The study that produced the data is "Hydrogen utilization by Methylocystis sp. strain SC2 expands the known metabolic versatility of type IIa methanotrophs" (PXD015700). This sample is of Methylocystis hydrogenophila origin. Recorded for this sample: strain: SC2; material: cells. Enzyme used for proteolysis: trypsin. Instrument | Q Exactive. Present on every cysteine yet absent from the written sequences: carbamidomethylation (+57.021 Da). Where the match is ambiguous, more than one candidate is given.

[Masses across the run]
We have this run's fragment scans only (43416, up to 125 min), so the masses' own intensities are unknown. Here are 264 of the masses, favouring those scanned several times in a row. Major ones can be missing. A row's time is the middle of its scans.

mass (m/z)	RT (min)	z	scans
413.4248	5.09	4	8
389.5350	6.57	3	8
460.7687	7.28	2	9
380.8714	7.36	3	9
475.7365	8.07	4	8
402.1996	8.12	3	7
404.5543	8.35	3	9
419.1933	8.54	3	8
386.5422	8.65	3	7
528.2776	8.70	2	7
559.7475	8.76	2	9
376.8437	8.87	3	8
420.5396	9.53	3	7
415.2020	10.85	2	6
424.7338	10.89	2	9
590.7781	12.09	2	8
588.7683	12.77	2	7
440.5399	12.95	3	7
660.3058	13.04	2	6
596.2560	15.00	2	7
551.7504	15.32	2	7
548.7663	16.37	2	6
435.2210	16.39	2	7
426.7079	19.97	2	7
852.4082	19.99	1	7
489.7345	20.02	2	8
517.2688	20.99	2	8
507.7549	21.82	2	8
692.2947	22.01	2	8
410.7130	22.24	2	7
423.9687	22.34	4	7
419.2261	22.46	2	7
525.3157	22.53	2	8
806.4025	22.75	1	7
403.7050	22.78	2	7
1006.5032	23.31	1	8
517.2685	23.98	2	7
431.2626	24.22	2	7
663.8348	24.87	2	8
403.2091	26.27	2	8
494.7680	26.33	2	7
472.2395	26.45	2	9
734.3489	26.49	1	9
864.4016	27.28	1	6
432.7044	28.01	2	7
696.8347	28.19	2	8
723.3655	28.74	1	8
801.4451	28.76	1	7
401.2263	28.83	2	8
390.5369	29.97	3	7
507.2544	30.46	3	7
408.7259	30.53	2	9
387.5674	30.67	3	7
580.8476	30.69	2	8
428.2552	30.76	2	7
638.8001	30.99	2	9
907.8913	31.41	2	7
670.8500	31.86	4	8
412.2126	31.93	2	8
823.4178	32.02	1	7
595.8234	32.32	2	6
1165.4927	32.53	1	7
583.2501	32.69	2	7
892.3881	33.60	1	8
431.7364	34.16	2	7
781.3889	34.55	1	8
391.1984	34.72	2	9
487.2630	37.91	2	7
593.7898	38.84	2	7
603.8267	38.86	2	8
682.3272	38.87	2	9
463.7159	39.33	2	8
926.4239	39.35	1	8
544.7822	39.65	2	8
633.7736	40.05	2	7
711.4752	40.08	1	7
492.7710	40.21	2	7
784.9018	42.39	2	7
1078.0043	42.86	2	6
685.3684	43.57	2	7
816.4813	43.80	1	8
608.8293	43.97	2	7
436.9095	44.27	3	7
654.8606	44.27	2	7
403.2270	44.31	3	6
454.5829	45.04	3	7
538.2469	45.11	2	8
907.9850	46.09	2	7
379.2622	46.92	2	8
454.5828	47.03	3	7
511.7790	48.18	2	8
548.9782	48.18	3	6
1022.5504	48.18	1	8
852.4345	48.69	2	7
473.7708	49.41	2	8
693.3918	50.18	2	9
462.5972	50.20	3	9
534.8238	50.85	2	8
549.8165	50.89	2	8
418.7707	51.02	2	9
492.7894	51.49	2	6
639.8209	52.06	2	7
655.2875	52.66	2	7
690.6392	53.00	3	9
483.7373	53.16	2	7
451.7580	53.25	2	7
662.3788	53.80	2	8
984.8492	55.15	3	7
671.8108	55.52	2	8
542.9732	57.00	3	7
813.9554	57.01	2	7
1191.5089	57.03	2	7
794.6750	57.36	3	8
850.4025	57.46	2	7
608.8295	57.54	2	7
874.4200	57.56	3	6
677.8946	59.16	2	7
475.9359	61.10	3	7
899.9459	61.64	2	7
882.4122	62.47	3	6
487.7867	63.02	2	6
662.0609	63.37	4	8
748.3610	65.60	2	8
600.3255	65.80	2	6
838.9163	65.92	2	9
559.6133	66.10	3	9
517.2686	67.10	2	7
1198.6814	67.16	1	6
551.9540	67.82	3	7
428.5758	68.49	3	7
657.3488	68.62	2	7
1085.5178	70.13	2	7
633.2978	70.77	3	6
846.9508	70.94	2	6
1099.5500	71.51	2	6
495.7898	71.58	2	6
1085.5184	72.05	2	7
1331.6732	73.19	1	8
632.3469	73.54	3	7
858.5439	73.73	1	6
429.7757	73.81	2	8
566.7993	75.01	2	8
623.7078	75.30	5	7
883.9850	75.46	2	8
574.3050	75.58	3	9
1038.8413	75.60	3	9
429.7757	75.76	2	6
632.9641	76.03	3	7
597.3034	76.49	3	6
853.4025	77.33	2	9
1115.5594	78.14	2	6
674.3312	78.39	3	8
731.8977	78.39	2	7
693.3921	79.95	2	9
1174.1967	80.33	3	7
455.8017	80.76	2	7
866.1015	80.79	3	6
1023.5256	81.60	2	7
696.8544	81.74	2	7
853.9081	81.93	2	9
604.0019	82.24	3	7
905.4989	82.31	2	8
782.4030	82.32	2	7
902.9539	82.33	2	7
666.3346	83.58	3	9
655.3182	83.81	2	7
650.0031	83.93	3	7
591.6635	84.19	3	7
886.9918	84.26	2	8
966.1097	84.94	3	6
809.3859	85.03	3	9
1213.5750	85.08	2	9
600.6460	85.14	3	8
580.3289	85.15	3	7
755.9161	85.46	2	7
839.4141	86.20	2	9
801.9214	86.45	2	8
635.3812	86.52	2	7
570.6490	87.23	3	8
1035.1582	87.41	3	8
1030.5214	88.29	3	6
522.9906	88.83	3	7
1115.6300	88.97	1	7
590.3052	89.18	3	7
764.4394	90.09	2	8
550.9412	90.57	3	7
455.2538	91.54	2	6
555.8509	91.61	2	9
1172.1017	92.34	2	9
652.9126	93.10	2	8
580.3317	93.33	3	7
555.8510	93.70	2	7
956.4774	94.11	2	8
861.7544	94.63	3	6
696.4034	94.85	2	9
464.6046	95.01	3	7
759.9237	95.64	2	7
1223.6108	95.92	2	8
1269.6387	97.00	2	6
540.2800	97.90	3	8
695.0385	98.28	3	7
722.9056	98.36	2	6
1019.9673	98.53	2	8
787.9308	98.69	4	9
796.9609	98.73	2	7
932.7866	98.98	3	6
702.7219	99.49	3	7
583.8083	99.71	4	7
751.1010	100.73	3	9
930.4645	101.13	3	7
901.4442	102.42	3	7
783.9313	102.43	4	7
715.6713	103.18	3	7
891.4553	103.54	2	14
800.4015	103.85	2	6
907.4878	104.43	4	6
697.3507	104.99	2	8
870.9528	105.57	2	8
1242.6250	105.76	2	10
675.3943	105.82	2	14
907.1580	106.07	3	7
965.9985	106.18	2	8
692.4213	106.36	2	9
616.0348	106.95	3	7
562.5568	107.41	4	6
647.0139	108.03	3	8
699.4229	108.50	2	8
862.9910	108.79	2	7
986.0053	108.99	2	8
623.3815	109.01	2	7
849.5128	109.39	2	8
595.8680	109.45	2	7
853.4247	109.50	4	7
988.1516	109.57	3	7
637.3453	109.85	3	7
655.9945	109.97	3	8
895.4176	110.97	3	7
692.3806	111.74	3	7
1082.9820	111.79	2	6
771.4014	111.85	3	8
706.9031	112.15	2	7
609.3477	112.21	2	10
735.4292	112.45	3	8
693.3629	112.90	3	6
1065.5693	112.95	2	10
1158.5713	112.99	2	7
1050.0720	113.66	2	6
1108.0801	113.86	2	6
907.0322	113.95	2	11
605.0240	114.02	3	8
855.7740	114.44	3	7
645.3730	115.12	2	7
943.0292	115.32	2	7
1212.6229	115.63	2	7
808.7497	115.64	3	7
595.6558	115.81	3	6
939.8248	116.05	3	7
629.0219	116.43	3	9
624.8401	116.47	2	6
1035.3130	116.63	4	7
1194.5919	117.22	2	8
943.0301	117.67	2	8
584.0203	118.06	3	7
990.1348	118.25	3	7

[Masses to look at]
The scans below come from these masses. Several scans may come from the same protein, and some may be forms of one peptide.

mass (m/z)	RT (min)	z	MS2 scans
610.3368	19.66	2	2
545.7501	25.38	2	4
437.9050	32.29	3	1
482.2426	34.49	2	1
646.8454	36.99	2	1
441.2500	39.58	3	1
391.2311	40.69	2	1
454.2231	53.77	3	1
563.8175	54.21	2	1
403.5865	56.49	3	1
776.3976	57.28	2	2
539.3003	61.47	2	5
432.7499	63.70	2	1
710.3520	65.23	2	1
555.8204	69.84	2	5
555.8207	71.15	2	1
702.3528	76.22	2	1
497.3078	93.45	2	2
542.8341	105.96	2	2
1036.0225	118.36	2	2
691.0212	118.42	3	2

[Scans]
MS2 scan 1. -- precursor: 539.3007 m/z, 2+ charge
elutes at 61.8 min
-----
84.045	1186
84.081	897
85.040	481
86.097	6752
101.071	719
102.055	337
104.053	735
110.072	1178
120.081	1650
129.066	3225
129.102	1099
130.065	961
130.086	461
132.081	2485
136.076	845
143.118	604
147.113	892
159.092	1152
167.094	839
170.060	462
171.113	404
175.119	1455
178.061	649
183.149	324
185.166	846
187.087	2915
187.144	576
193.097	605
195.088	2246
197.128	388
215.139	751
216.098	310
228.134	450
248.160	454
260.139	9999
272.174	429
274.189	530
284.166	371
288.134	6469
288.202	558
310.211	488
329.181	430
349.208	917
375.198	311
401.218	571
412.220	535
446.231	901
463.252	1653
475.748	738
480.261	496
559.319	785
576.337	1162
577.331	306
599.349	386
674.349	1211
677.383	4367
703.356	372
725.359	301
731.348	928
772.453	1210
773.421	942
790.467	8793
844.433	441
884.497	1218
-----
Annotation: 147.113 (y(1)) | 248.160 (y(2)) | 349.208 (y(3)) | 463.252 (y(4)) | 576.337 (y(5)) | 677.383 (y(6)) | 790.467 (y(7)) | 288.134 (b(2)) | 401.218 (b(3)) | 129.102 (y(1)-H2O) | 130.086 (y(1)-NH3) | 772.453 (y(7)-H2O) | 480.261 (y(8)-NH3++) | 260.139 (a(2)) | 187.144 (int. LT-CO) | 197.128 (int. LT-H2O) | 215.139 (int. LT) | 216.098 (int. NT) | 228.134 (int. IN) | 329.181 (int. TIN) | 84.081 (immonium K-NH3) | 86.097 (immonium L/I) | 159.092 (immonium W)
Best match: TWLTINTTK, 65%; else TWLTLNTTK, 35%

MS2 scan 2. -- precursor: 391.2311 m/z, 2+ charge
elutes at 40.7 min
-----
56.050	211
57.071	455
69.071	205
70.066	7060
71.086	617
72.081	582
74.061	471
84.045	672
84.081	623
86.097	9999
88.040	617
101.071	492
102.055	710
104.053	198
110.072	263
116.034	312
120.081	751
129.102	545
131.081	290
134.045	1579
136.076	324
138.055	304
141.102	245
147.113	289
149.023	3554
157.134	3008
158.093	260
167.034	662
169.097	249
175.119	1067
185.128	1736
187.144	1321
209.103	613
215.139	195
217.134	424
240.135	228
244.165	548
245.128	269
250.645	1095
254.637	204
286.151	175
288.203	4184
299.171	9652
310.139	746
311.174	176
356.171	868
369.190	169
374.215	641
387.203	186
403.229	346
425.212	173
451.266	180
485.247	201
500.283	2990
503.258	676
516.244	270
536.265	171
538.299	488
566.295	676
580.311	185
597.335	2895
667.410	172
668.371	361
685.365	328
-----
Annotation: 175.119 (y(1)) | 288.203 (y(2)) | 403.229 (y(3)) | 500.283 (y(4)) | 250.645 (y(4)++) | 597.335 (y(5)) | 299.171 (y(5)++) | 668.371 (y(6)) | 185.128 (b(2)) | 158.093 (y(1)-NH3) | 580.311 (y(5)-NH3) | 157.134 (a(2)) | 141.102 (int. AP-CO) | 169.097 (int. AP) | 310.139 (int. PPD) | 70.066 (immonium P) | 86.097 (immonium L/I) | 88.040 (immonium D)
Best match: IAPPDIR, 99%

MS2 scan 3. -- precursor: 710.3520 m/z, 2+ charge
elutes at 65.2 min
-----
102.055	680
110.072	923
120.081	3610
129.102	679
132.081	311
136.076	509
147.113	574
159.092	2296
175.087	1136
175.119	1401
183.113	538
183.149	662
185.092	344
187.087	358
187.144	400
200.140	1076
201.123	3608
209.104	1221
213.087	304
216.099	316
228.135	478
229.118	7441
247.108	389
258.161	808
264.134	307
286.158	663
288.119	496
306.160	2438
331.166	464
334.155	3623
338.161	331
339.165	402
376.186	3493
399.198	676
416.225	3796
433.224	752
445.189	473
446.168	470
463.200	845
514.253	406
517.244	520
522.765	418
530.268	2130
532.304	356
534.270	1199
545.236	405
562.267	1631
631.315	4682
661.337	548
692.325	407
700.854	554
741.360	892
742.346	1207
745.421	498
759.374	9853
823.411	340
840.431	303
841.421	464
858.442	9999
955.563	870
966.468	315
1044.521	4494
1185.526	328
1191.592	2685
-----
Annotation: 175.119 (y(1)) | 416.225 (y(4)) | 530.268 (y(5)) | 631.315 (y(6)) | 759.374 (y(7)) | 858.442 (y(8)) | 1044.521 (y(9)) | 522.765 (y(9)++) | 1191.592 (y(10)) | 229.118 (b(2)) | 376.186 (b(3)) | 562.267 (b(4)) | 661.337 (b(5)) | 399.198 (y(4)-NH3) | 741.360 (y(7)-H2O) | 742.346 (y(7)-NH3) | 840.431 (y(8)-H2O) | 841.421 (y(8)-NH3) | 514.253 (y(9)-NH3++) | 201.123 (a(2)) | 534.270 (a(4)) | 200.140 (int. VQ-CO) | 216.099 (int. TN) | 228.135 (int. VQ) | 258.161 (int. WV-CO) | 286.158 (int. WV) | 306.160 (int. FW-CO) | 334.155 (int. FW) | 433.224 (int. FWV) | 445.189 (int. EFW-H2O) | 463.200 (int. EFW) | 102.055 (immonium E) | 120.081 (immonium F) | 159.092 (immonium W)
Best match: VEFWVQTNPGSR, 90%

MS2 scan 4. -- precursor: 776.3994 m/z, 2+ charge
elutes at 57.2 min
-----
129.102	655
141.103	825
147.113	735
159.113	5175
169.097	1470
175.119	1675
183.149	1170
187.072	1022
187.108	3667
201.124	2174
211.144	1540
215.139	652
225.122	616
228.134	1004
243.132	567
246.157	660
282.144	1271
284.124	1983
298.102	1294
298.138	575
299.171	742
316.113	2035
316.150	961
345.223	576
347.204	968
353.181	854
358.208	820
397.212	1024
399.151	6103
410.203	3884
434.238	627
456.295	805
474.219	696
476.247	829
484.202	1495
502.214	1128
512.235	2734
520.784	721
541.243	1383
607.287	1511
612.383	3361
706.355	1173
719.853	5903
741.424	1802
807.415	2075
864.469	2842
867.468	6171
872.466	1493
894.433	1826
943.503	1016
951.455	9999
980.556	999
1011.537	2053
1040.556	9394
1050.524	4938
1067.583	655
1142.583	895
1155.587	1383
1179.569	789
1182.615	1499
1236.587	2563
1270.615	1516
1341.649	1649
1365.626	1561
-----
Annotation: 175.119 (y(1)) | 246.157 (y(2)) | 345.223 (y(3)) | 612.383 (y(6)) | 741.424 (y(7)) | 872.466 (y(8)) | 943.503 (y(9)) | 1040.556 (y(10)) | 520.784 (y(10)++) | 1155.587 (y(11)) | 1270.615 (y(12)) | 1341.649 (y(13)) | 719.853 (y(14)++) | 211.144 (b(2)) | 397.212 (b(4)) | 512.235 (b(5)) | 183.149 (a(2)) | 284.124 (int. PAD) | 298.138 (int. EPA) | 399.151 (int. PADD)
Best match: IPADDPAMEPAVVAR, 90%
Likely interfering peptide: SVEGEVGSTVMETAR/2 at m/z 776.36, with 187.108 (b(2)) | 316.150 (b(3)) | 347.204 (y(3)) | 476.247 (y(4)) | 502.214 (b(5)) | 607.287 (y(5)) | 706.355 (y(6)) | 894.433 (y(8)) | 951.455 (y(9)) | 1050.524 (y(10)) | 1179.569 (y(11)) | 1236.587 (y(12)) | 1365.626 (y(13))

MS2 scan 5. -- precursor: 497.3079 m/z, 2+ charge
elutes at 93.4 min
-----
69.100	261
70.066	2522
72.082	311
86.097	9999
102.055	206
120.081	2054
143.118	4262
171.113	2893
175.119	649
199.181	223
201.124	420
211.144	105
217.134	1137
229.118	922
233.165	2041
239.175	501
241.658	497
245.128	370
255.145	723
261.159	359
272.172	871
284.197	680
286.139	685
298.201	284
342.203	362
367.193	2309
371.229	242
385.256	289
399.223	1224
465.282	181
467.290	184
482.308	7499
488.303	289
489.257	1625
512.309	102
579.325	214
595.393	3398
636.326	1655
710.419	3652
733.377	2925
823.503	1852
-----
Annotation: 175.119 (y(1)) | 272.172 (y(2)) | 385.256 (y(3)) | 482.308 (y(4)) | 241.658 (y(4)++) | 595.393 (y(5)) | 298.201 (y(5)++) | 710.419 (y(6)) | 823.503 (y(7)) | 171.113 (b(2)) | 284.197 (b(3)) | 399.223 (b(4)) | 512.309 (b(5)) | 255.145 (y(2)-NH3) | 465.282 (y(4)-NH3) | 143.118 (a(2)) | 371.229 (a(4)) | 488.303 (p-H2O++) | 201.124 (int. LD-CO) | 211.144 (int. LP) | 229.118 (int. LD) | 342.203 (int. LLD) | 70.066 (immonium P) | 86.097 (immonium L/I)
Best match: GLLDLPLPR, 99%

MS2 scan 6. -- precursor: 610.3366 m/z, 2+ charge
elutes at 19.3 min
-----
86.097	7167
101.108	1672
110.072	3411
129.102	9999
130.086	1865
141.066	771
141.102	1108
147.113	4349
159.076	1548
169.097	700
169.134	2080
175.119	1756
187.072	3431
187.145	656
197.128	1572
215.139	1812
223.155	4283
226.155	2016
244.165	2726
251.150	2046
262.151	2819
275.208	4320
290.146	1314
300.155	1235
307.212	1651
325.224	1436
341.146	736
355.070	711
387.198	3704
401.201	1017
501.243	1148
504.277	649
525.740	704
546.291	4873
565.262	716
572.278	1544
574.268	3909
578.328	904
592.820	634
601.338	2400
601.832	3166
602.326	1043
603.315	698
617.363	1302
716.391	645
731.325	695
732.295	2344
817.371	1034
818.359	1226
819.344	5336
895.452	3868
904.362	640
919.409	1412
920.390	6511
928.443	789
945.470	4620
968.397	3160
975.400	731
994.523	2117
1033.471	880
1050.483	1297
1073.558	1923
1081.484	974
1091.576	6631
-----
Annotation: 147.113 (y(1)) | 275.208 (y(2)) | 504.277 (y(4)) | 617.363 (y(5)) | 895.452 (y(7)) | 994.523 (y(8)) | 1091.576 (y(9)) | 546.291 (y(9)++) | 226.155 (b(2)) | 325.224 (b(3)) | 603.315 (b(5)) | 716.391 (b(6)) | 945.470 (b(8)) | 1073.558 (b(9)) | 129.102 (y(1)-H2O) | 130.086 (y(1)-NH3) | 307.212 (b(3)-H2O) | 928.443 (b(8)-NH3) | 101.108 (a(1)) | 601.338 (p-H2O++) | 169.134 (int. PV-CO) | 197.128 (int. PV) | 86.097 (immonium L/I)
Best match: KPVYDLNDKK, 99%
Likely interfering peptide: GEITSCANPNR/2 at m/z 609.78, with 175.119 (y(1)) | 187.072 (b(2)) | 300.155 (b(3)) | 401.201 (b(4)) | 731.325 (y(6)) | 818.359 (y(7)) | 919.409 (y(8))

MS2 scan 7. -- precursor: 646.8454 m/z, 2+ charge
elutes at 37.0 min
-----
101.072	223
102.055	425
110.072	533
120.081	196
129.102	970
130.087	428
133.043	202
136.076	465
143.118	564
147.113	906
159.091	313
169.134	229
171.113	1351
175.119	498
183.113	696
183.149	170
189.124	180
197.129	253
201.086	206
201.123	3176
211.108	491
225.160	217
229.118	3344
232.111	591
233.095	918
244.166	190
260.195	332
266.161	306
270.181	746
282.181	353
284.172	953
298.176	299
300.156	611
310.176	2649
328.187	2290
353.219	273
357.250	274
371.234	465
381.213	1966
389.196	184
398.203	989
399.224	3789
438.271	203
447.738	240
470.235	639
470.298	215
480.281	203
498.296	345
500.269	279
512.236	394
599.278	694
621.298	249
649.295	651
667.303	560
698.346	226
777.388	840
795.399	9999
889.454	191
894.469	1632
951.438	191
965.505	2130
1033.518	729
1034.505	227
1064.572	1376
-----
Annotation: 147.113 (y(1)) | 284.172 (y(2)) | 470.235 (y(4)) | 599.278 (y(5)) | 698.346 (y(6)) | 795.399 (y(7)) | 398.203 (y(7)++) | 894.469 (y(8)) | 447.738 (y(8)++) | 965.505 (y(9)) | 1064.572 (y(10)) | 229.118 (b(2)) | 328.187 (b(3)) | 399.224 (b(4)) | 498.296 (b(5)) | 129.102 (y(1)-H2O) | 130.087 (y(1)-NH3) | 266.161 (y(2)-H2O) | 777.388 (y(7)-H2O) | 389.196 (y(7)-H2O++) | 211.108 (b(2)-H2O) | 310.176 (b(3)-H2O) | 381.213 (b(4)-H2O) | 480.281 (b(5)-H2O) | 102.055 (a(1)) | 201.123 (a(2)) | 470.298 (a(5)) | 143.118 (int. VA-CO) | 169.134 (int. VP-CO) | 171.113 (int. VA) | 197.129 (int. VP) | 270.181 (int. VVA) | 512.236 (int. PVEGE) | 649.295 (int. PVEGEH) | 110.072 (immonium H)
Best match: EVVAVPVEGEHK, 99%

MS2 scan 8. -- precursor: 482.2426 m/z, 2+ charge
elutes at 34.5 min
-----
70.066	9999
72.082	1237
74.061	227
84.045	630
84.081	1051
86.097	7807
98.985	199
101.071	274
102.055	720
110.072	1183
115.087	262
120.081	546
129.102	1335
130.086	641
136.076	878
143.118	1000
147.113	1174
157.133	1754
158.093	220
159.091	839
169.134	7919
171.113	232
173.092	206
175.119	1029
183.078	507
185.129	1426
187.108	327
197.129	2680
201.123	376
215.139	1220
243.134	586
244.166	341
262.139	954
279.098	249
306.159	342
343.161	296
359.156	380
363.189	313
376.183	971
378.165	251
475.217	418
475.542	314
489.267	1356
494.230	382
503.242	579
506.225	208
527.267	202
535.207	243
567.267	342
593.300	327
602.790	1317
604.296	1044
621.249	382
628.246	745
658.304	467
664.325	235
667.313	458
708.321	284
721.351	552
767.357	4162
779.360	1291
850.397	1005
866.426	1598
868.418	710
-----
Annotation: 147.113 (y(1)) | 262.139 (y(2)) | 376.183 (y(3)) | 489.267 (y(4)) | 604.296 (y(5)) | 767.357 (y(6)) | 866.426 (y(7)) | 197.129 (b(2)) | 475.217 (b(4)) | 129.102 (y(1)-H2O) | 130.086 (y(1)-NH3) | 359.156 (y(3)-NH3) | 169.134 (a(2)) | 279.098 (int. YD) | 343.161 (int. DLN) | 378.165 (int. VYD) | 506.225 (int. YDLN) | 70.066 (immonium P) | 72.082 (immonium V) | 84.081 (immonium K-NH3) | 86.097 (immonium L/I) | 136.076 (immonium Y)
Best match: PVYDLNDK, 99%

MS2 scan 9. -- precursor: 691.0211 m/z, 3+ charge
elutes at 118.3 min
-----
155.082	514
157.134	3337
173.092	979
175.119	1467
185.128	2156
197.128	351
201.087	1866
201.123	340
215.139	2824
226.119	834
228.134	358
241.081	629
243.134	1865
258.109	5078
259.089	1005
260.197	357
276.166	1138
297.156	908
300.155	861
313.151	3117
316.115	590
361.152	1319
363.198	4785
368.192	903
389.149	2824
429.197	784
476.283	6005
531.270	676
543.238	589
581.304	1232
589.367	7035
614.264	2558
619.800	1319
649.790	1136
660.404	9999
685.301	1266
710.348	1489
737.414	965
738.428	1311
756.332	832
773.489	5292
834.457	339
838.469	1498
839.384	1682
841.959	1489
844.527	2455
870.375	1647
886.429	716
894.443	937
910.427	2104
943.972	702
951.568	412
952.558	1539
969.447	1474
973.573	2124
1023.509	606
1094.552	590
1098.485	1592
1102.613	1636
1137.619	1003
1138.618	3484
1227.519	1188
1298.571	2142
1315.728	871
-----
Annotation: 175.119 (y(1)) | 276.166 (y(2)) | 363.198 (y(3)) | 476.283 (y(4)) | 589.367 (y(5)) | 660.404 (y(6)) | 773.489 (y(7)) | 844.527 (y(8)) | 973.573 (y(9)) | 1102.613 (y(10)) | 1315.728 (y(13)) | 841.959 (y(18)++) | 201.087 (b(2)) | 258.109 (b(3)) | 389.149 (b(4)) | 614.264 (b(7)) | 685.301 (b(8)) | 756.332 (b(9)) | 870.375 (b(11)) | 969.447 (b(12)) | 1098.485 (b(13)) | 1298.571 (b(15)) | 173.092 (a(2)) | 361.152 (a(4)) | 155.082 (int. PG) | 157.134 (int. AL-CO) | 185.128 (int. AL) | 201.123 (int. LS) | 226.119 (int. PGA) | 297.156 (int. PGAA) | 368.192 (int. PGAAA)
Best match: AEGMPGAAAGGVEEALALLSTR, 99%
Likely interfering peptide: LEGELTGGVYTLK/2 at m/z 690.37, with 243.134 (b(2)) | 260.197 (y(2)) | 300.155 (b(3)) | 429.197 (b(4)) | 838.469 (y(8)) | 1137.619 (y(11))

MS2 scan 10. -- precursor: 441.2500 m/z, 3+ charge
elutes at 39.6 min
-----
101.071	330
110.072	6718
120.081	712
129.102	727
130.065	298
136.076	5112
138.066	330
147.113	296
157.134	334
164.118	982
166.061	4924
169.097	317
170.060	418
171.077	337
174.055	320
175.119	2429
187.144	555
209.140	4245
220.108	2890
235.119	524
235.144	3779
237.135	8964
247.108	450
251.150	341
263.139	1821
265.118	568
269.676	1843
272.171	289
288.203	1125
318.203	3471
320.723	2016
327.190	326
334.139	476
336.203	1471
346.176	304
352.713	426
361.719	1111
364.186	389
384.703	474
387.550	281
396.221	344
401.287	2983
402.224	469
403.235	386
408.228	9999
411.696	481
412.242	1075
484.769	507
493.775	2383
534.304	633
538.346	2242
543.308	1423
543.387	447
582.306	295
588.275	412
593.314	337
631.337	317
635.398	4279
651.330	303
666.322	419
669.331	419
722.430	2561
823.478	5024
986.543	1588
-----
Annotation: 175.119 (y(1)) | 288.203 (y(2)) | 401.287 (y(3)) | 538.346 (y(4)) | 269.676 (y(4)++) | 635.398 (y(5)) | 318.203 (y(5)++) | 722.430 (y(6)) | 361.719 (y(6)++) | 823.478 (y(7)) | 412.242 (y(7)++) | 986.543 (y(8)) | 493.775 (y(8)++) | 543.308 (y(9)++) | 408.228 (y(10)+++) | 237.135 (b(2)) | 336.203 (b(3)) | 352.713 (y(6)-H2O++) | 403.235 (y(7)-H2O++) | 484.769 (y(8)-H2O++) | 534.304 (y(9)-H2O++) | 582.306 (b(5)-H2O) | 669.331 (b(6)-H2O) | 209.140 (a(2)) | 235.119 (int. PH) | 235.144 (int. VY-CO) | 247.108 (int. YT-H2O) | 251.150 (int. HL) | 263.139 (int. VY) | 265.118 (int. YT) | 346.176 (int. VYT-H2O) | 364.186 (int. VYT) | 110.072 (immonium H) | 136.076 (immonium Y)
Best match: VHVYTSPHLLR, 75%; else VHVYTSPHLIR, 20%

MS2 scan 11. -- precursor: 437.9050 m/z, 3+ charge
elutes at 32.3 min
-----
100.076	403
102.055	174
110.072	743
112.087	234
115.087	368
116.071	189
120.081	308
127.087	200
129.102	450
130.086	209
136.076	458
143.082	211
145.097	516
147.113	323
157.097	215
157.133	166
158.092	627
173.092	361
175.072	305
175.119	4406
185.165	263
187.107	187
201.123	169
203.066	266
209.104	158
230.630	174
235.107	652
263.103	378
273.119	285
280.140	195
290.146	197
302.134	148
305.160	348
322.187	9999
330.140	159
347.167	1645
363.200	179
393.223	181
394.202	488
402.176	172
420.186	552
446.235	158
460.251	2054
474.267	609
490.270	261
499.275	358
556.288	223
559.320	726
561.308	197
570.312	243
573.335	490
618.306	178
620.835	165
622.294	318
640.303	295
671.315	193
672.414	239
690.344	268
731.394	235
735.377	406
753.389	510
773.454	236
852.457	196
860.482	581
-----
Annotation: 175.119 (y(1)) | 290.146 (y(2)) | 347.167 (y(3)) | 446.235 (y(4)) | 559.320 (y(5)) | 773.454 (y(7)) | 860.482 (y(8)) | 499.275 (y(9)++) | 570.312 (y(11)++) | 620.835 (y(12)++) | 173.092 (b(2)) | 640.303 (b(7)) | 753.389 (b(8)) | 158.092 (y(1)-NH3) | 273.119 (y(2)-NH3) | 330.140 (y(3)-NH3) | 490.270 (y(9)-H2O++) | 561.308 (y(11)-H2O++) | 622.294 (b(7)-H2O) | 735.377 (b(8)-H2O) | 474.267 (b(10)-H2O++) | 145.097 (a(2)) | 280.140 (int. AAH) | 110.072 (immonium H) | 112.087 (immonium R-NH3)
Best match: ATAAHSTLIVGDR, 99%

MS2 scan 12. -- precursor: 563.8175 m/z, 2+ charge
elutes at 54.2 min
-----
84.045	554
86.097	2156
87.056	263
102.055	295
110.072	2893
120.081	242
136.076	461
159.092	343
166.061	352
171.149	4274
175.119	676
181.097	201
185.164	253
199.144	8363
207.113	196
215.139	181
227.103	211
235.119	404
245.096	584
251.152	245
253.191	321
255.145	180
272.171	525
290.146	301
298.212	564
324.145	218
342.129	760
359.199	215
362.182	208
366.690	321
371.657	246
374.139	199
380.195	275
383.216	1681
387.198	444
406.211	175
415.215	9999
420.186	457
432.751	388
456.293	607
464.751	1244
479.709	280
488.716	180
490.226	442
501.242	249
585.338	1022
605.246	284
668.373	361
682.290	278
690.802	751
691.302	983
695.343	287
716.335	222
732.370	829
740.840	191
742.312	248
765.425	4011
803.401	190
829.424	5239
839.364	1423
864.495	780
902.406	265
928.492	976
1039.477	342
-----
Annotation: 175.119 (y(1)) | 272.171 (y(2)) | 456.293 (y(4)) | 585.338 (y(5)) | 732.370 (y(6)) | 366.690 (y(6)++) | 829.424 (y(7)) | 415.215 (y(7)++) | 928.492 (y(8)) | 464.751 (y(8)++) | 199.144 (b(2)) | 298.212 (b(3)) | 255.145 (y(2)-NH3) | 668.373 (y(6)-CH4SO) | 765.425 (y(7)-CH4SO) | 383.216 (y(7)-CH4SO++) | 406.211 (y(7)-H2O++) | 864.495 (y(8)-CH4SO) | 432.751 (y(8)-CH4SO++) | 171.149 (a(2)) | 245.096 (int. PM[Oxidation]) | 374.139 (int. PM[Oxidation]E) | 84.045 (immonium E-H2O) | 86.097 (immonium L/I) | 102.055 (immonium E)
Best match: VVVPM[Oxidation]EALPR, 99%

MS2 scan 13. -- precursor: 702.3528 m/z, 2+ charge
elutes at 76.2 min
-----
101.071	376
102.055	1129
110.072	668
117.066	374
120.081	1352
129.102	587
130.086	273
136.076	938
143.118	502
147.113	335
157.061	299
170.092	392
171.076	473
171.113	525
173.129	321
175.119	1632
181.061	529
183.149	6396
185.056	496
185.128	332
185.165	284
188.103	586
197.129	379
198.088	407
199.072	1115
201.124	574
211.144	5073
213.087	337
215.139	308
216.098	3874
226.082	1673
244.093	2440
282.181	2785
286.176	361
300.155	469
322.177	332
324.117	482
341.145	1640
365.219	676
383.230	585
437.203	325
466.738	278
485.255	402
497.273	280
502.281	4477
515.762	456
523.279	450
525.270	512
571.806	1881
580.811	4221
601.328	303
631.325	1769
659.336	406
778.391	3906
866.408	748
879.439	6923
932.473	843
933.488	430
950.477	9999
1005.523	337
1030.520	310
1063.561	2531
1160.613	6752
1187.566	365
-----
Annotation: 175.119 (y(1)) | 502.281 (y(4)) | 631.325 (y(5)) | 778.391 (y(6)) | 879.439 (y(7)) | 950.477 (y(8)) | 1063.561 (y(9)) | 1160.613 (y(10)) | 580.811 (y(10)++) | 244.093 (b(2)) | 341.145 (b(3)) | 525.270 (b(5)) | 485.255 (y(4)-NH3) | 932.473 (y(8)-H2O) | 466.738 (y(8)-H2O++) | 523.279 (y(9)-H2O++) | 571.806 (y(10)-H2O++) | 226.082 (b(2)-H2O) | 324.117 (b(3)-NH3) | 437.203 (b(4)-NH3) | 216.098 (a(2)) | 497.273 (a(5)) | 183.149 (int. PL-CO) | 185.128 (int. LA) | 211.144 (int. PL) | 282.181 (int. PLA) | 286.176 (int. LAT) | 383.230 (int. PLAT) | 659.336 (int. PLATFE) | 102.055 (immonium E) | 120.081 (immonium F)
Best match: NEPLATFEPMVR, 99%

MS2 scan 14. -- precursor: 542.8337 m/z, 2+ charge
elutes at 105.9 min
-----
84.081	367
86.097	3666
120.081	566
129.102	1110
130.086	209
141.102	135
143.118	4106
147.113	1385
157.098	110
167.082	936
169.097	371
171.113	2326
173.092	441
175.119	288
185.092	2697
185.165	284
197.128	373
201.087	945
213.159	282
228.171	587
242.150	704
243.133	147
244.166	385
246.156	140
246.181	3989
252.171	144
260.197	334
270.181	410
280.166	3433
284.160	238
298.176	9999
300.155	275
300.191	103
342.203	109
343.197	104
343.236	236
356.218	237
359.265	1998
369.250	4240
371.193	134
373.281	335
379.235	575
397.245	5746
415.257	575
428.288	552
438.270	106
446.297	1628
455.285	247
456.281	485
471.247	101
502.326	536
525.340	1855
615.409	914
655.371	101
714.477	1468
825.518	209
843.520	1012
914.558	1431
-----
Annotation: 147.113 (y(1)) | 260.197 (y(2)) | 373.281 (y(3)) | 502.326 (y(4)) | 615.409 (y(5)) | 714.477 (y(6)) | 843.520 (y(7)) | 914.558 (y(8)) | 171.113 (b(2)) | 242.150 (b(3)) | 371.193 (b(4)) | 129.102 (y(1)-H2O) | 130.086 (y(1)-NH3) | 143.118 (a(2)) | 343.197 (a(4)) | 300.155 (int. AEV) | 342.203 (int. EVI) | 356.218 (int. IEL) | 455.285 (int. VIEL) | 471.247 (int. EVIE) | 84.081 (immonium K-NH3) | 86.097 (immonium L/I)
Best match: GLAEVIELLK, 99%

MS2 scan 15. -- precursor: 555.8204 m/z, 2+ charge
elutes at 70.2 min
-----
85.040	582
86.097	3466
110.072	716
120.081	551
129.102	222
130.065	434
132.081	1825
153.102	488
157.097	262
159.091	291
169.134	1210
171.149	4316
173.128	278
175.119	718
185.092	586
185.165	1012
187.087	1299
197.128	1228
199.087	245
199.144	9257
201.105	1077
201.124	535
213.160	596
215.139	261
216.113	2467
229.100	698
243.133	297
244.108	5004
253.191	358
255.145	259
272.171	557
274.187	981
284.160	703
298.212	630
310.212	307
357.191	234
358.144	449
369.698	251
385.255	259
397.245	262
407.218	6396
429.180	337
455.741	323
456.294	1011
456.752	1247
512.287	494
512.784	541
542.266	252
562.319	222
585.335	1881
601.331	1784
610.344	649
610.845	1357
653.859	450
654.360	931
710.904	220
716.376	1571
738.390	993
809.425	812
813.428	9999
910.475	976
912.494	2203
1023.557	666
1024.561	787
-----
Compared with scan 12, this peptide measures about 15.99 Da lighter. Recurring here: that scan's b(2), b(3), y(1), y(2), y(4) and y(5). Moved by the same mass, divided by the ion's charge: that scan's y(6) to 716.376, y(7) to 813.428, y(7)++ to 407.218, y(8) to 912.494, y(8)++ to 456.752.
Annotation: 175.119 (y(1)) | 272.171 (y(2)) | 385.255 (y(3)) | 456.294 (y(4)) | 585.335 (y(5)) | 716.376 (y(6)) | 813.428 (y(7)) | 407.218 (y(7)++) | 912.494 (y(8)) | 456.752 (y(8)++) | 199.144 (b(2)) | 298.212 (b(3)) | 255.145 (y(2)-NH3) | 171.149 (a(2)) | 169.134 (int. VP-CO) | 197.128 (int. VP) | 201.105 (int. PM-CO) | 229.100 (int. PM) | 358.144 (int. PME) | 429.180 (int. PMEA) | 542.266 (int. PMEAL) | 86.097 (immonium L/I)
Best match: VVVPMEALPR, 99%
Likely interfering peptide: GWISPVLTAHPTEVR/3 at m/z 554.97, with 244.108 (b(2)) | 274.187 (y(2)) | 357.191 (b(3)) | 601.331 (y(5)) | 738.390 (y(6)) | 809.425 (y(7)) | 910.475 (y(8)) | 1023.557 (y(9))

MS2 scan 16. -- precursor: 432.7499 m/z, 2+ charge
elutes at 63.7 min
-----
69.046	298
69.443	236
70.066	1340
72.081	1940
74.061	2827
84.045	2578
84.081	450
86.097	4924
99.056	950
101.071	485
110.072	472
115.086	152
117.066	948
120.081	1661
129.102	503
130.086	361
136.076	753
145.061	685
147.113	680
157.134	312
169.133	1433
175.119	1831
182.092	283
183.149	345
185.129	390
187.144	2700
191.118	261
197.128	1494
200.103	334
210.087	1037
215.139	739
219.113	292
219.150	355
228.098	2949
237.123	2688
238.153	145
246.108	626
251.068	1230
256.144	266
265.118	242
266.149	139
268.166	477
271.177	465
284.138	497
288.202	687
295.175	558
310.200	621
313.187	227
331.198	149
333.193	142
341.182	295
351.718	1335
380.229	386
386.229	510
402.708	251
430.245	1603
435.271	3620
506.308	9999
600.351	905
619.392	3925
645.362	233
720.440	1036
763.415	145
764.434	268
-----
Annotation: 175.119 (y(1)) | 288.202 (y(2)) | 435.271 (y(3)) | 506.308 (y(4)) | 619.392 (y(5)) | 310.200 (y(5)++) | 720.440 (y(6)) | 145.061 (b(2)) | 246.108 (b(3)) | 271.177 (y(2)-NH3) | 351.718 (y(6)-H2O++) | 228.098 (b(3)-H2O) | 341.182 (b(4)-H2O) | 117.066 (a(2)) | 157.134 (int. IA-CO) | 185.129 (int. IA) | 187.144 (int. TI-CO) | 191.118 (int. AF-CO) | 197.128 (int. TI-H2O) | 215.139 (int. TI) | 219.113 (int. AF) | 74.061 (immonium T) | 86.097 (immonium L/I) | 120.081 (immonium F)
Best match: GSTIAFLR, 99%

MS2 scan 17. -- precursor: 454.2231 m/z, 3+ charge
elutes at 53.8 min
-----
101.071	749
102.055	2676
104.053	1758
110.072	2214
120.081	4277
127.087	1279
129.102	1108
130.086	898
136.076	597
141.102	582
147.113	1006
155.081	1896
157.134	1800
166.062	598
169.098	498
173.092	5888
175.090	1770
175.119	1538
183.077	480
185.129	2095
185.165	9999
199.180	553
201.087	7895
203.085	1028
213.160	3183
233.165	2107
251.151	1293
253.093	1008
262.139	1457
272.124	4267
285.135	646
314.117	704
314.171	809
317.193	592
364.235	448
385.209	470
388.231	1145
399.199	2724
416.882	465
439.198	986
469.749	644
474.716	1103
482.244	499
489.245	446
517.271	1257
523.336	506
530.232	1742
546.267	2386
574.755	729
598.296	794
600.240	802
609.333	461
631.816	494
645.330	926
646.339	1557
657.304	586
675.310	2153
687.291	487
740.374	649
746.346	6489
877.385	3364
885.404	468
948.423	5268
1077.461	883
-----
Annotation: 147.113 (y(1)) | 262.139 (y(2)) | 399.199 (y(3)) | 546.267 (y(4)) | 675.310 (y(5)) | 746.346 (y(6)) | 877.385 (y(7)) | 439.198 (y(7)++) | 948.423 (y(8)) | 474.716 (y(8)++) | 1077.461 (y(9)) | 574.755 (y(10)++) | 213.160 (b(2)) | 129.102 (y(1)-H2O) | 130.086 (y(1)-NH3) | 657.304 (y(5)-H2O) | 530.232 (y(9)-H2O++) | 185.165 (a(2)) | 157.134 (int. LA-CO) | 173.092 (int. AE-CO) | 175.090 (int. AM-CO) | 183.077 (int. AE-H2O) | 185.129 (int. LA) | 201.087 (int. AE) | 203.085 (int. AM) | 253.093 (int. HD) | 272.124 (int. AEA) | 285.135 (int. FH) | 314.171 (int. LAE) | 385.209 (int. LAEA) | 102.055 (immonium E) | 104.053 (immonium M) | 110.072 (immonium H) | 120.081 (immonium F)
Best match: VLAEAMAEFHDK, 99%

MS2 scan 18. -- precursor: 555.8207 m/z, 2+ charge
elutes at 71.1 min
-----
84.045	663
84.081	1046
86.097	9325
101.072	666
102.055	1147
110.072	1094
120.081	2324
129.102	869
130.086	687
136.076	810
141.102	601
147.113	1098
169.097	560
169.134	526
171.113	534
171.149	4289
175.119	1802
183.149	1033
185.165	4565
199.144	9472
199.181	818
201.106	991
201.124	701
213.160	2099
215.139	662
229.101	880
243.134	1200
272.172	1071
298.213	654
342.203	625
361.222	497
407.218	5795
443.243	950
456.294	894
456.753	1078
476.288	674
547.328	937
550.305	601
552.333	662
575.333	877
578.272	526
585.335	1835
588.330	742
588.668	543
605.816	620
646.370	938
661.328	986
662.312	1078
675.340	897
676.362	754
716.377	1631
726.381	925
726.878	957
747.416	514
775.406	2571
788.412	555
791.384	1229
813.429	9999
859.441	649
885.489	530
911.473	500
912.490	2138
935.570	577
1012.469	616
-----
The same precursor as scan 15. The peaks in common include scan 15's y(2), y(4), y(5), y(6), y(7), y(7)++, y(8) and y(8)++.
Annotation: 175.119 (y(1)) | 272.172 (y(2)) | 456.294 (y(4)) | 585.335 (y(5)) | 716.377 (y(6)) | 813.429 (y(7)) | 407.218 (y(7)++) | 912.490 (y(8)) | 456.753 (y(8)++) | 199.144 (b(2)) | 298.213 (b(3)) | 726.381 (b(7)) | 171.149 (a(2)) | 201.106 (int. PM-CO) | 229.101 (int. PM) | 84.045 (immonium E-H2O) | 86.097 (immonium L/I) | 102.055 (immonium E)
Best match: VVVPMEALPR, 99%

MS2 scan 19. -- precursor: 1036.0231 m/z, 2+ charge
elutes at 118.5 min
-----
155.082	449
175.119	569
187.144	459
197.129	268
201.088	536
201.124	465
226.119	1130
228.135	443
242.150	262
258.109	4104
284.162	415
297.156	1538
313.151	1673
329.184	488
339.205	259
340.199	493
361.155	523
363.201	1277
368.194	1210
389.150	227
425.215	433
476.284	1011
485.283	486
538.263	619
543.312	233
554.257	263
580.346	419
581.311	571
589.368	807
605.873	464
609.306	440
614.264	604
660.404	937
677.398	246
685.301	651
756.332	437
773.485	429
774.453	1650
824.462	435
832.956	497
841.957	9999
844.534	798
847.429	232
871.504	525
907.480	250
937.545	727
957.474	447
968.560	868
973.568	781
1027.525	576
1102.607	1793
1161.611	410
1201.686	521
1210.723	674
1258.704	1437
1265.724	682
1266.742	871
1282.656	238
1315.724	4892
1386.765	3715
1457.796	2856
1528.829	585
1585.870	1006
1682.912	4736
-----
Same neutral mass as scan 9, at another charge and at about the same time. The peaks in common include that scan's y(5), y(6), y(7), y(8), y(9), y(10), y(13) and y(18)++.
Annotation: 175.119 (y(1)) | 363.201 (y(3)) | 476.284 (y(4)) | 589.368 (y(5)) | 660.404 (y(6)) | 773.485 (y(7)) | 844.534 (y(8)) | 973.568 (y(9)) | 1102.607 (y(10)) | 1201.686 (y(11)) | 1258.704 (y(12)) | 1315.724 (y(13)) | 1386.765 (y(14)) | 1457.796 (y(15)) | 1528.829 (y(16)) | 1585.870 (y(17)) | 1682.912 (y(18)) | 841.957 (y(18)++) | 907.480 (y(19)++) | 201.088 (b(2)) | 258.109 (b(3)) | 389.150 (b(4)) | 614.264 (b(7)) | 685.301 (b(8)) | 756.332 (b(9)) | 832.956 (y(18)-H2O++) | 361.155 (a(4)) | 1027.525 (p-NH3++) | 155.082 (int. PG) | 201.124 (int. LS) | 226.119 (int. PGA) | 297.156 (int. PGAA) | 368.194 (int. PGAAA) | 425.215 (int. PGAAAG)
Best match: AEGMPGAAAGGVEEALALLSTR, 99%

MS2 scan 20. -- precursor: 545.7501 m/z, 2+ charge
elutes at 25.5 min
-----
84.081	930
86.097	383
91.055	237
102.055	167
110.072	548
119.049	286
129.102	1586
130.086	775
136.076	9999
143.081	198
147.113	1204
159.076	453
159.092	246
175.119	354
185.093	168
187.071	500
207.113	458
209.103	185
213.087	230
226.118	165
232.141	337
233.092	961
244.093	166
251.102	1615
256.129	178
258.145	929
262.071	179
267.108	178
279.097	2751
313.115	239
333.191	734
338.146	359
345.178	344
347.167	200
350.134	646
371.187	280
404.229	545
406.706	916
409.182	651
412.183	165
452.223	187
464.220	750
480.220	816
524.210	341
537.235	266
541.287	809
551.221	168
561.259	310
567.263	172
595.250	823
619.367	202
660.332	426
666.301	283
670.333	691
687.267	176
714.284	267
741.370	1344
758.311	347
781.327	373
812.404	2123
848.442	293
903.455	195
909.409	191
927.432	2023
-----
Annotation: 147.113 (y(1)) | 333.191 (y(2)) | 404.229 (y(3)) | 541.287 (y(4)) | 670.333 (y(5)) | 741.370 (y(6)) | 371.187 (y(6)++) | 812.404 (y(7)) | 406.706 (y(7)++) | 927.432 (y(8)) | 464.220 (y(8)++) | 279.097 (b(2)) | 350.134 (b(3)) | 687.267 (b(6)) | 758.311 (b(7)) | 129.102 (y(1)-H2O) | 130.086 (y(1)-NH3) | 251.102 (a(2)) | 537.235 (p-NH3++) | 143.081 (int. AA) | 159.076 (int. DA-CO) | 187.071 (int. DA) | 209.103 (int. HA) | 267.108 (int. EH) | 338.146 (int. AEH) | 409.182 (int. AAEH) | 84.081 (immonium K-NH3) | 102.055 (immonium E) | 110.072 (immonium H) | 136.076 (immonium Y) | 159.092 (immonium W)
Best match: YDAAEHAWK, 99%

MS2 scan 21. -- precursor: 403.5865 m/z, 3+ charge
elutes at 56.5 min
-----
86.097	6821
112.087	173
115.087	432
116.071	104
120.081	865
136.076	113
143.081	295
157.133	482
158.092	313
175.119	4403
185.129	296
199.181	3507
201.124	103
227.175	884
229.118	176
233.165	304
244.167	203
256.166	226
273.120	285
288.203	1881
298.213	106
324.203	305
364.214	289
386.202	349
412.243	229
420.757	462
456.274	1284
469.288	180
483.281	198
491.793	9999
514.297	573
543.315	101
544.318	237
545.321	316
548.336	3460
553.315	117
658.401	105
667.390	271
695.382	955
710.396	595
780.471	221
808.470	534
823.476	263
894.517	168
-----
Annotation: 175.119 (y(1)) | 288.203 (y(2)) | 514.297 (y(4)) | 364.214 (y(6)++) | 420.757 (y(7)++) | 456.274 (y(8)++) | 491.793 (y(9)++) | 548.336 (y(10)++) | 227.175 (b(2)) | 298.213 (b(3)) | 158.092 (y(1)-NH3) | 710.396 (y(6)-NH3) | 823.476 (y(7)-NH3) | 412.243 (y(7)-NH3++) | 894.517 (y(8)-NH3) | 483.281 (y(9)-NH3++) | 199.181 (a(2)) | 115.087 (int. AA-CO) | 143.081 (int. AA) | 157.133 (int. LA-CO) | 185.129 (int. LA) | 256.166 (int. LAA) | 86.097 (immonium L/I) | 112.087 (immonium R-NH3)
Best match: LLAALGRPELR, 99%

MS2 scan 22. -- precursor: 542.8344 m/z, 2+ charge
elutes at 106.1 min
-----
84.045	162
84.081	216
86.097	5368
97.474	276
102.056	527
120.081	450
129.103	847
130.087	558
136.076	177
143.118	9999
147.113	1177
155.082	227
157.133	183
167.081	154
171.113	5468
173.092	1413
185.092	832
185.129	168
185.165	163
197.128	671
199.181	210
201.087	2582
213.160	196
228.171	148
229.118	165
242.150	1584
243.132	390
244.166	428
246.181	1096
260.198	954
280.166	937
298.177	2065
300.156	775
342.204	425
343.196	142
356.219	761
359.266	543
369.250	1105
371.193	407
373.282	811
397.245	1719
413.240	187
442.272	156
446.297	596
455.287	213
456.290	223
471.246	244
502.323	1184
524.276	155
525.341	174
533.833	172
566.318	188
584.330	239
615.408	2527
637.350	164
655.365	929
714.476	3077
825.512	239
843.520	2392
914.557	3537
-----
Same precursor as scan 14 and at about the same time. Recurring here: that scan's y(1), y(2), y(3), y(4), y(5), y(6), y(7) and y(8).
Annotation: 147.113 (y(1)) | 260.198 (y(2)) | 373.282 (y(3)) | 502.323 (y(4)) | 615.408 (y(5)) | 714.476 (y(6)) | 843.520 (y(7)) | 914.557 (y(8)) | 171.113 (b(2)) | 242.150 (b(3)) | 371.193 (b(4)) | 129.103 (y(1)-H2O) | 130.087 (y(1)-NH3) | 825.512 (y(7)-H2O) | 143.118 (a(2)) | 343.196 (a(4)) | 533.833 (p-H2O++) | 157.133 (int. LA-CO) | 173.092 (int. AE-CO) | 185.129 (int. LA) | 185.165 (int. VI-CO) | 201.087 (int. AE) | 213.160 (int. VI) | 229.118 (int. EV) | 243.132 (int. IE) | 300.156 (int. AEV) | 342.204 (int. EVI) | 356.219 (int. IEL) | 413.240 (int. LAEV) | 455.287 (int. VIEL) | 471.246 (int. EVIE) | 84.045 (immonium E-H2O) | 84.081 (immonium K-NH3) | 86.097 (immonium L/I) | 102.056 (immonium E)
Best match: GLAEVIELLK, 99%

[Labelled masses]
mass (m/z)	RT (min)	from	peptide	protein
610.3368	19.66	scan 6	KPVYDLNDKK	PRC-barrel domain containing protein (A0A3G8M4W6)
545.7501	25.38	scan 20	YDAAEHAWK	PRC-barrel domain containing protein (A0A3G8M4W6)
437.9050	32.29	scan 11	ATAAHSTLIVGDR	Heparinase (A0A3G8M7G6)
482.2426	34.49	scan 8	PVYDLNDK	PRC-barrel domain containing protein (A0A3G8M4W6)
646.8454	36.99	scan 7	EVVAVPVEGEHK	Bifunctional folylpolyglutamate synthase/dihydrofolate synthase (A0ABX6EJ57)
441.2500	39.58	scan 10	VHVYTSPHLLR (I or L uncertain)	Bifunctional folylpolyglutamate synthase/dihydrofolate synthase (A0ABX6EJ57)
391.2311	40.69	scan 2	IAPPDIR	Heparinase (A0A3G8M7G6)
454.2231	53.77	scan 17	VLAEAMAEFHDK	Bifunctional folylpolyglutamate synthase/dihydrofolate synthase (A0ABX6EJ57)
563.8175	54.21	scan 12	VVVPM[Oxidation]EALPR	PRC-barrel domain containing protein (A0A3G8M4W6)
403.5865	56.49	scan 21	LLAALGRPELR	Bifunctional folylpolyglutamate synthase/dihydrofolate synthase (A0ABX6EJ57)
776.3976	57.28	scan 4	IPADDPAMEPAVVAR	Heparinase (A0A3G8M7G6)
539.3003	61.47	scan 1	TWLTINTTK (I or L uncertain)	PRC-barrel domain containing protein (A0A3G8M4W6)
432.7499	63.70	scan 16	GSTIAFLR	Bifunctional folylpolyglutamate synthase/dihydrofolate synthase (A0ABX6EJ57)
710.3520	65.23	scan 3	VEFWVQTNPGSR	-
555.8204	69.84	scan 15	VVVPMEALPR	PRC-barrel domain containing protein (A0A3G8M4W6)
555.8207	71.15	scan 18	VVVPMEALPR	PRC-barrel domain containing protein (A0A3G8M4W6)
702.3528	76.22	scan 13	NEPLATFEPMVR	Phosphohydrolase (A0ABX6EJK8)
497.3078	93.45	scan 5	GLLDLPLPR	Bifunctional folylpolyglutamate synthase/dihydrofolate synthase (A0ABX6EJ57)
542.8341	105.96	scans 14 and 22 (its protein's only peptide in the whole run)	GLAEVIELLK	dnaA (rests on one peptide)
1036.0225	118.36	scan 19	AEGMPGAAAGGVEEALALLSTR	Bifunctional folylpolyglutamate synthase/dihydrofolate synthase (A0ABX6EJ57)
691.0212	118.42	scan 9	AEGMPGAAAGGVEEALALLSTR	Bifunctional folylpolyglutamate synthase/dihydrofolate synthase (A0ABX6EJ57)

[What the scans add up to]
- Scans 1, 6, 8, 12, 15, 18 and 20: 5 peptides of PRC-barrel domain containing protein (EHO51_06325, A0A3G8M4W6, Methylocystis rosea). These scans cover residues 32-41, 52-61, 109-117 and 128-136 of its 138 residues.
- Scans 2, 4 and 11: 3 peptides of Heparinase (EHO51_10015, A0A3G8M7G6, Methylocystis rosea). These scans cover residues 44-50, 127-141 and 384-396 of its 573 residues.
- Scans 5, 7, 9, 10, 16, 17, 19 and 21: 7 peptides of Bifunctional folylpolyglutamate synthase/dihydrofolate synthase (F7D13_12625, A0ABX6EJ57, Methylocystis rosea). These scans cover residues 29-39, 53-60, 70-80, 242-250, 323-334, 364-375 and 388-409 of its 438 residues.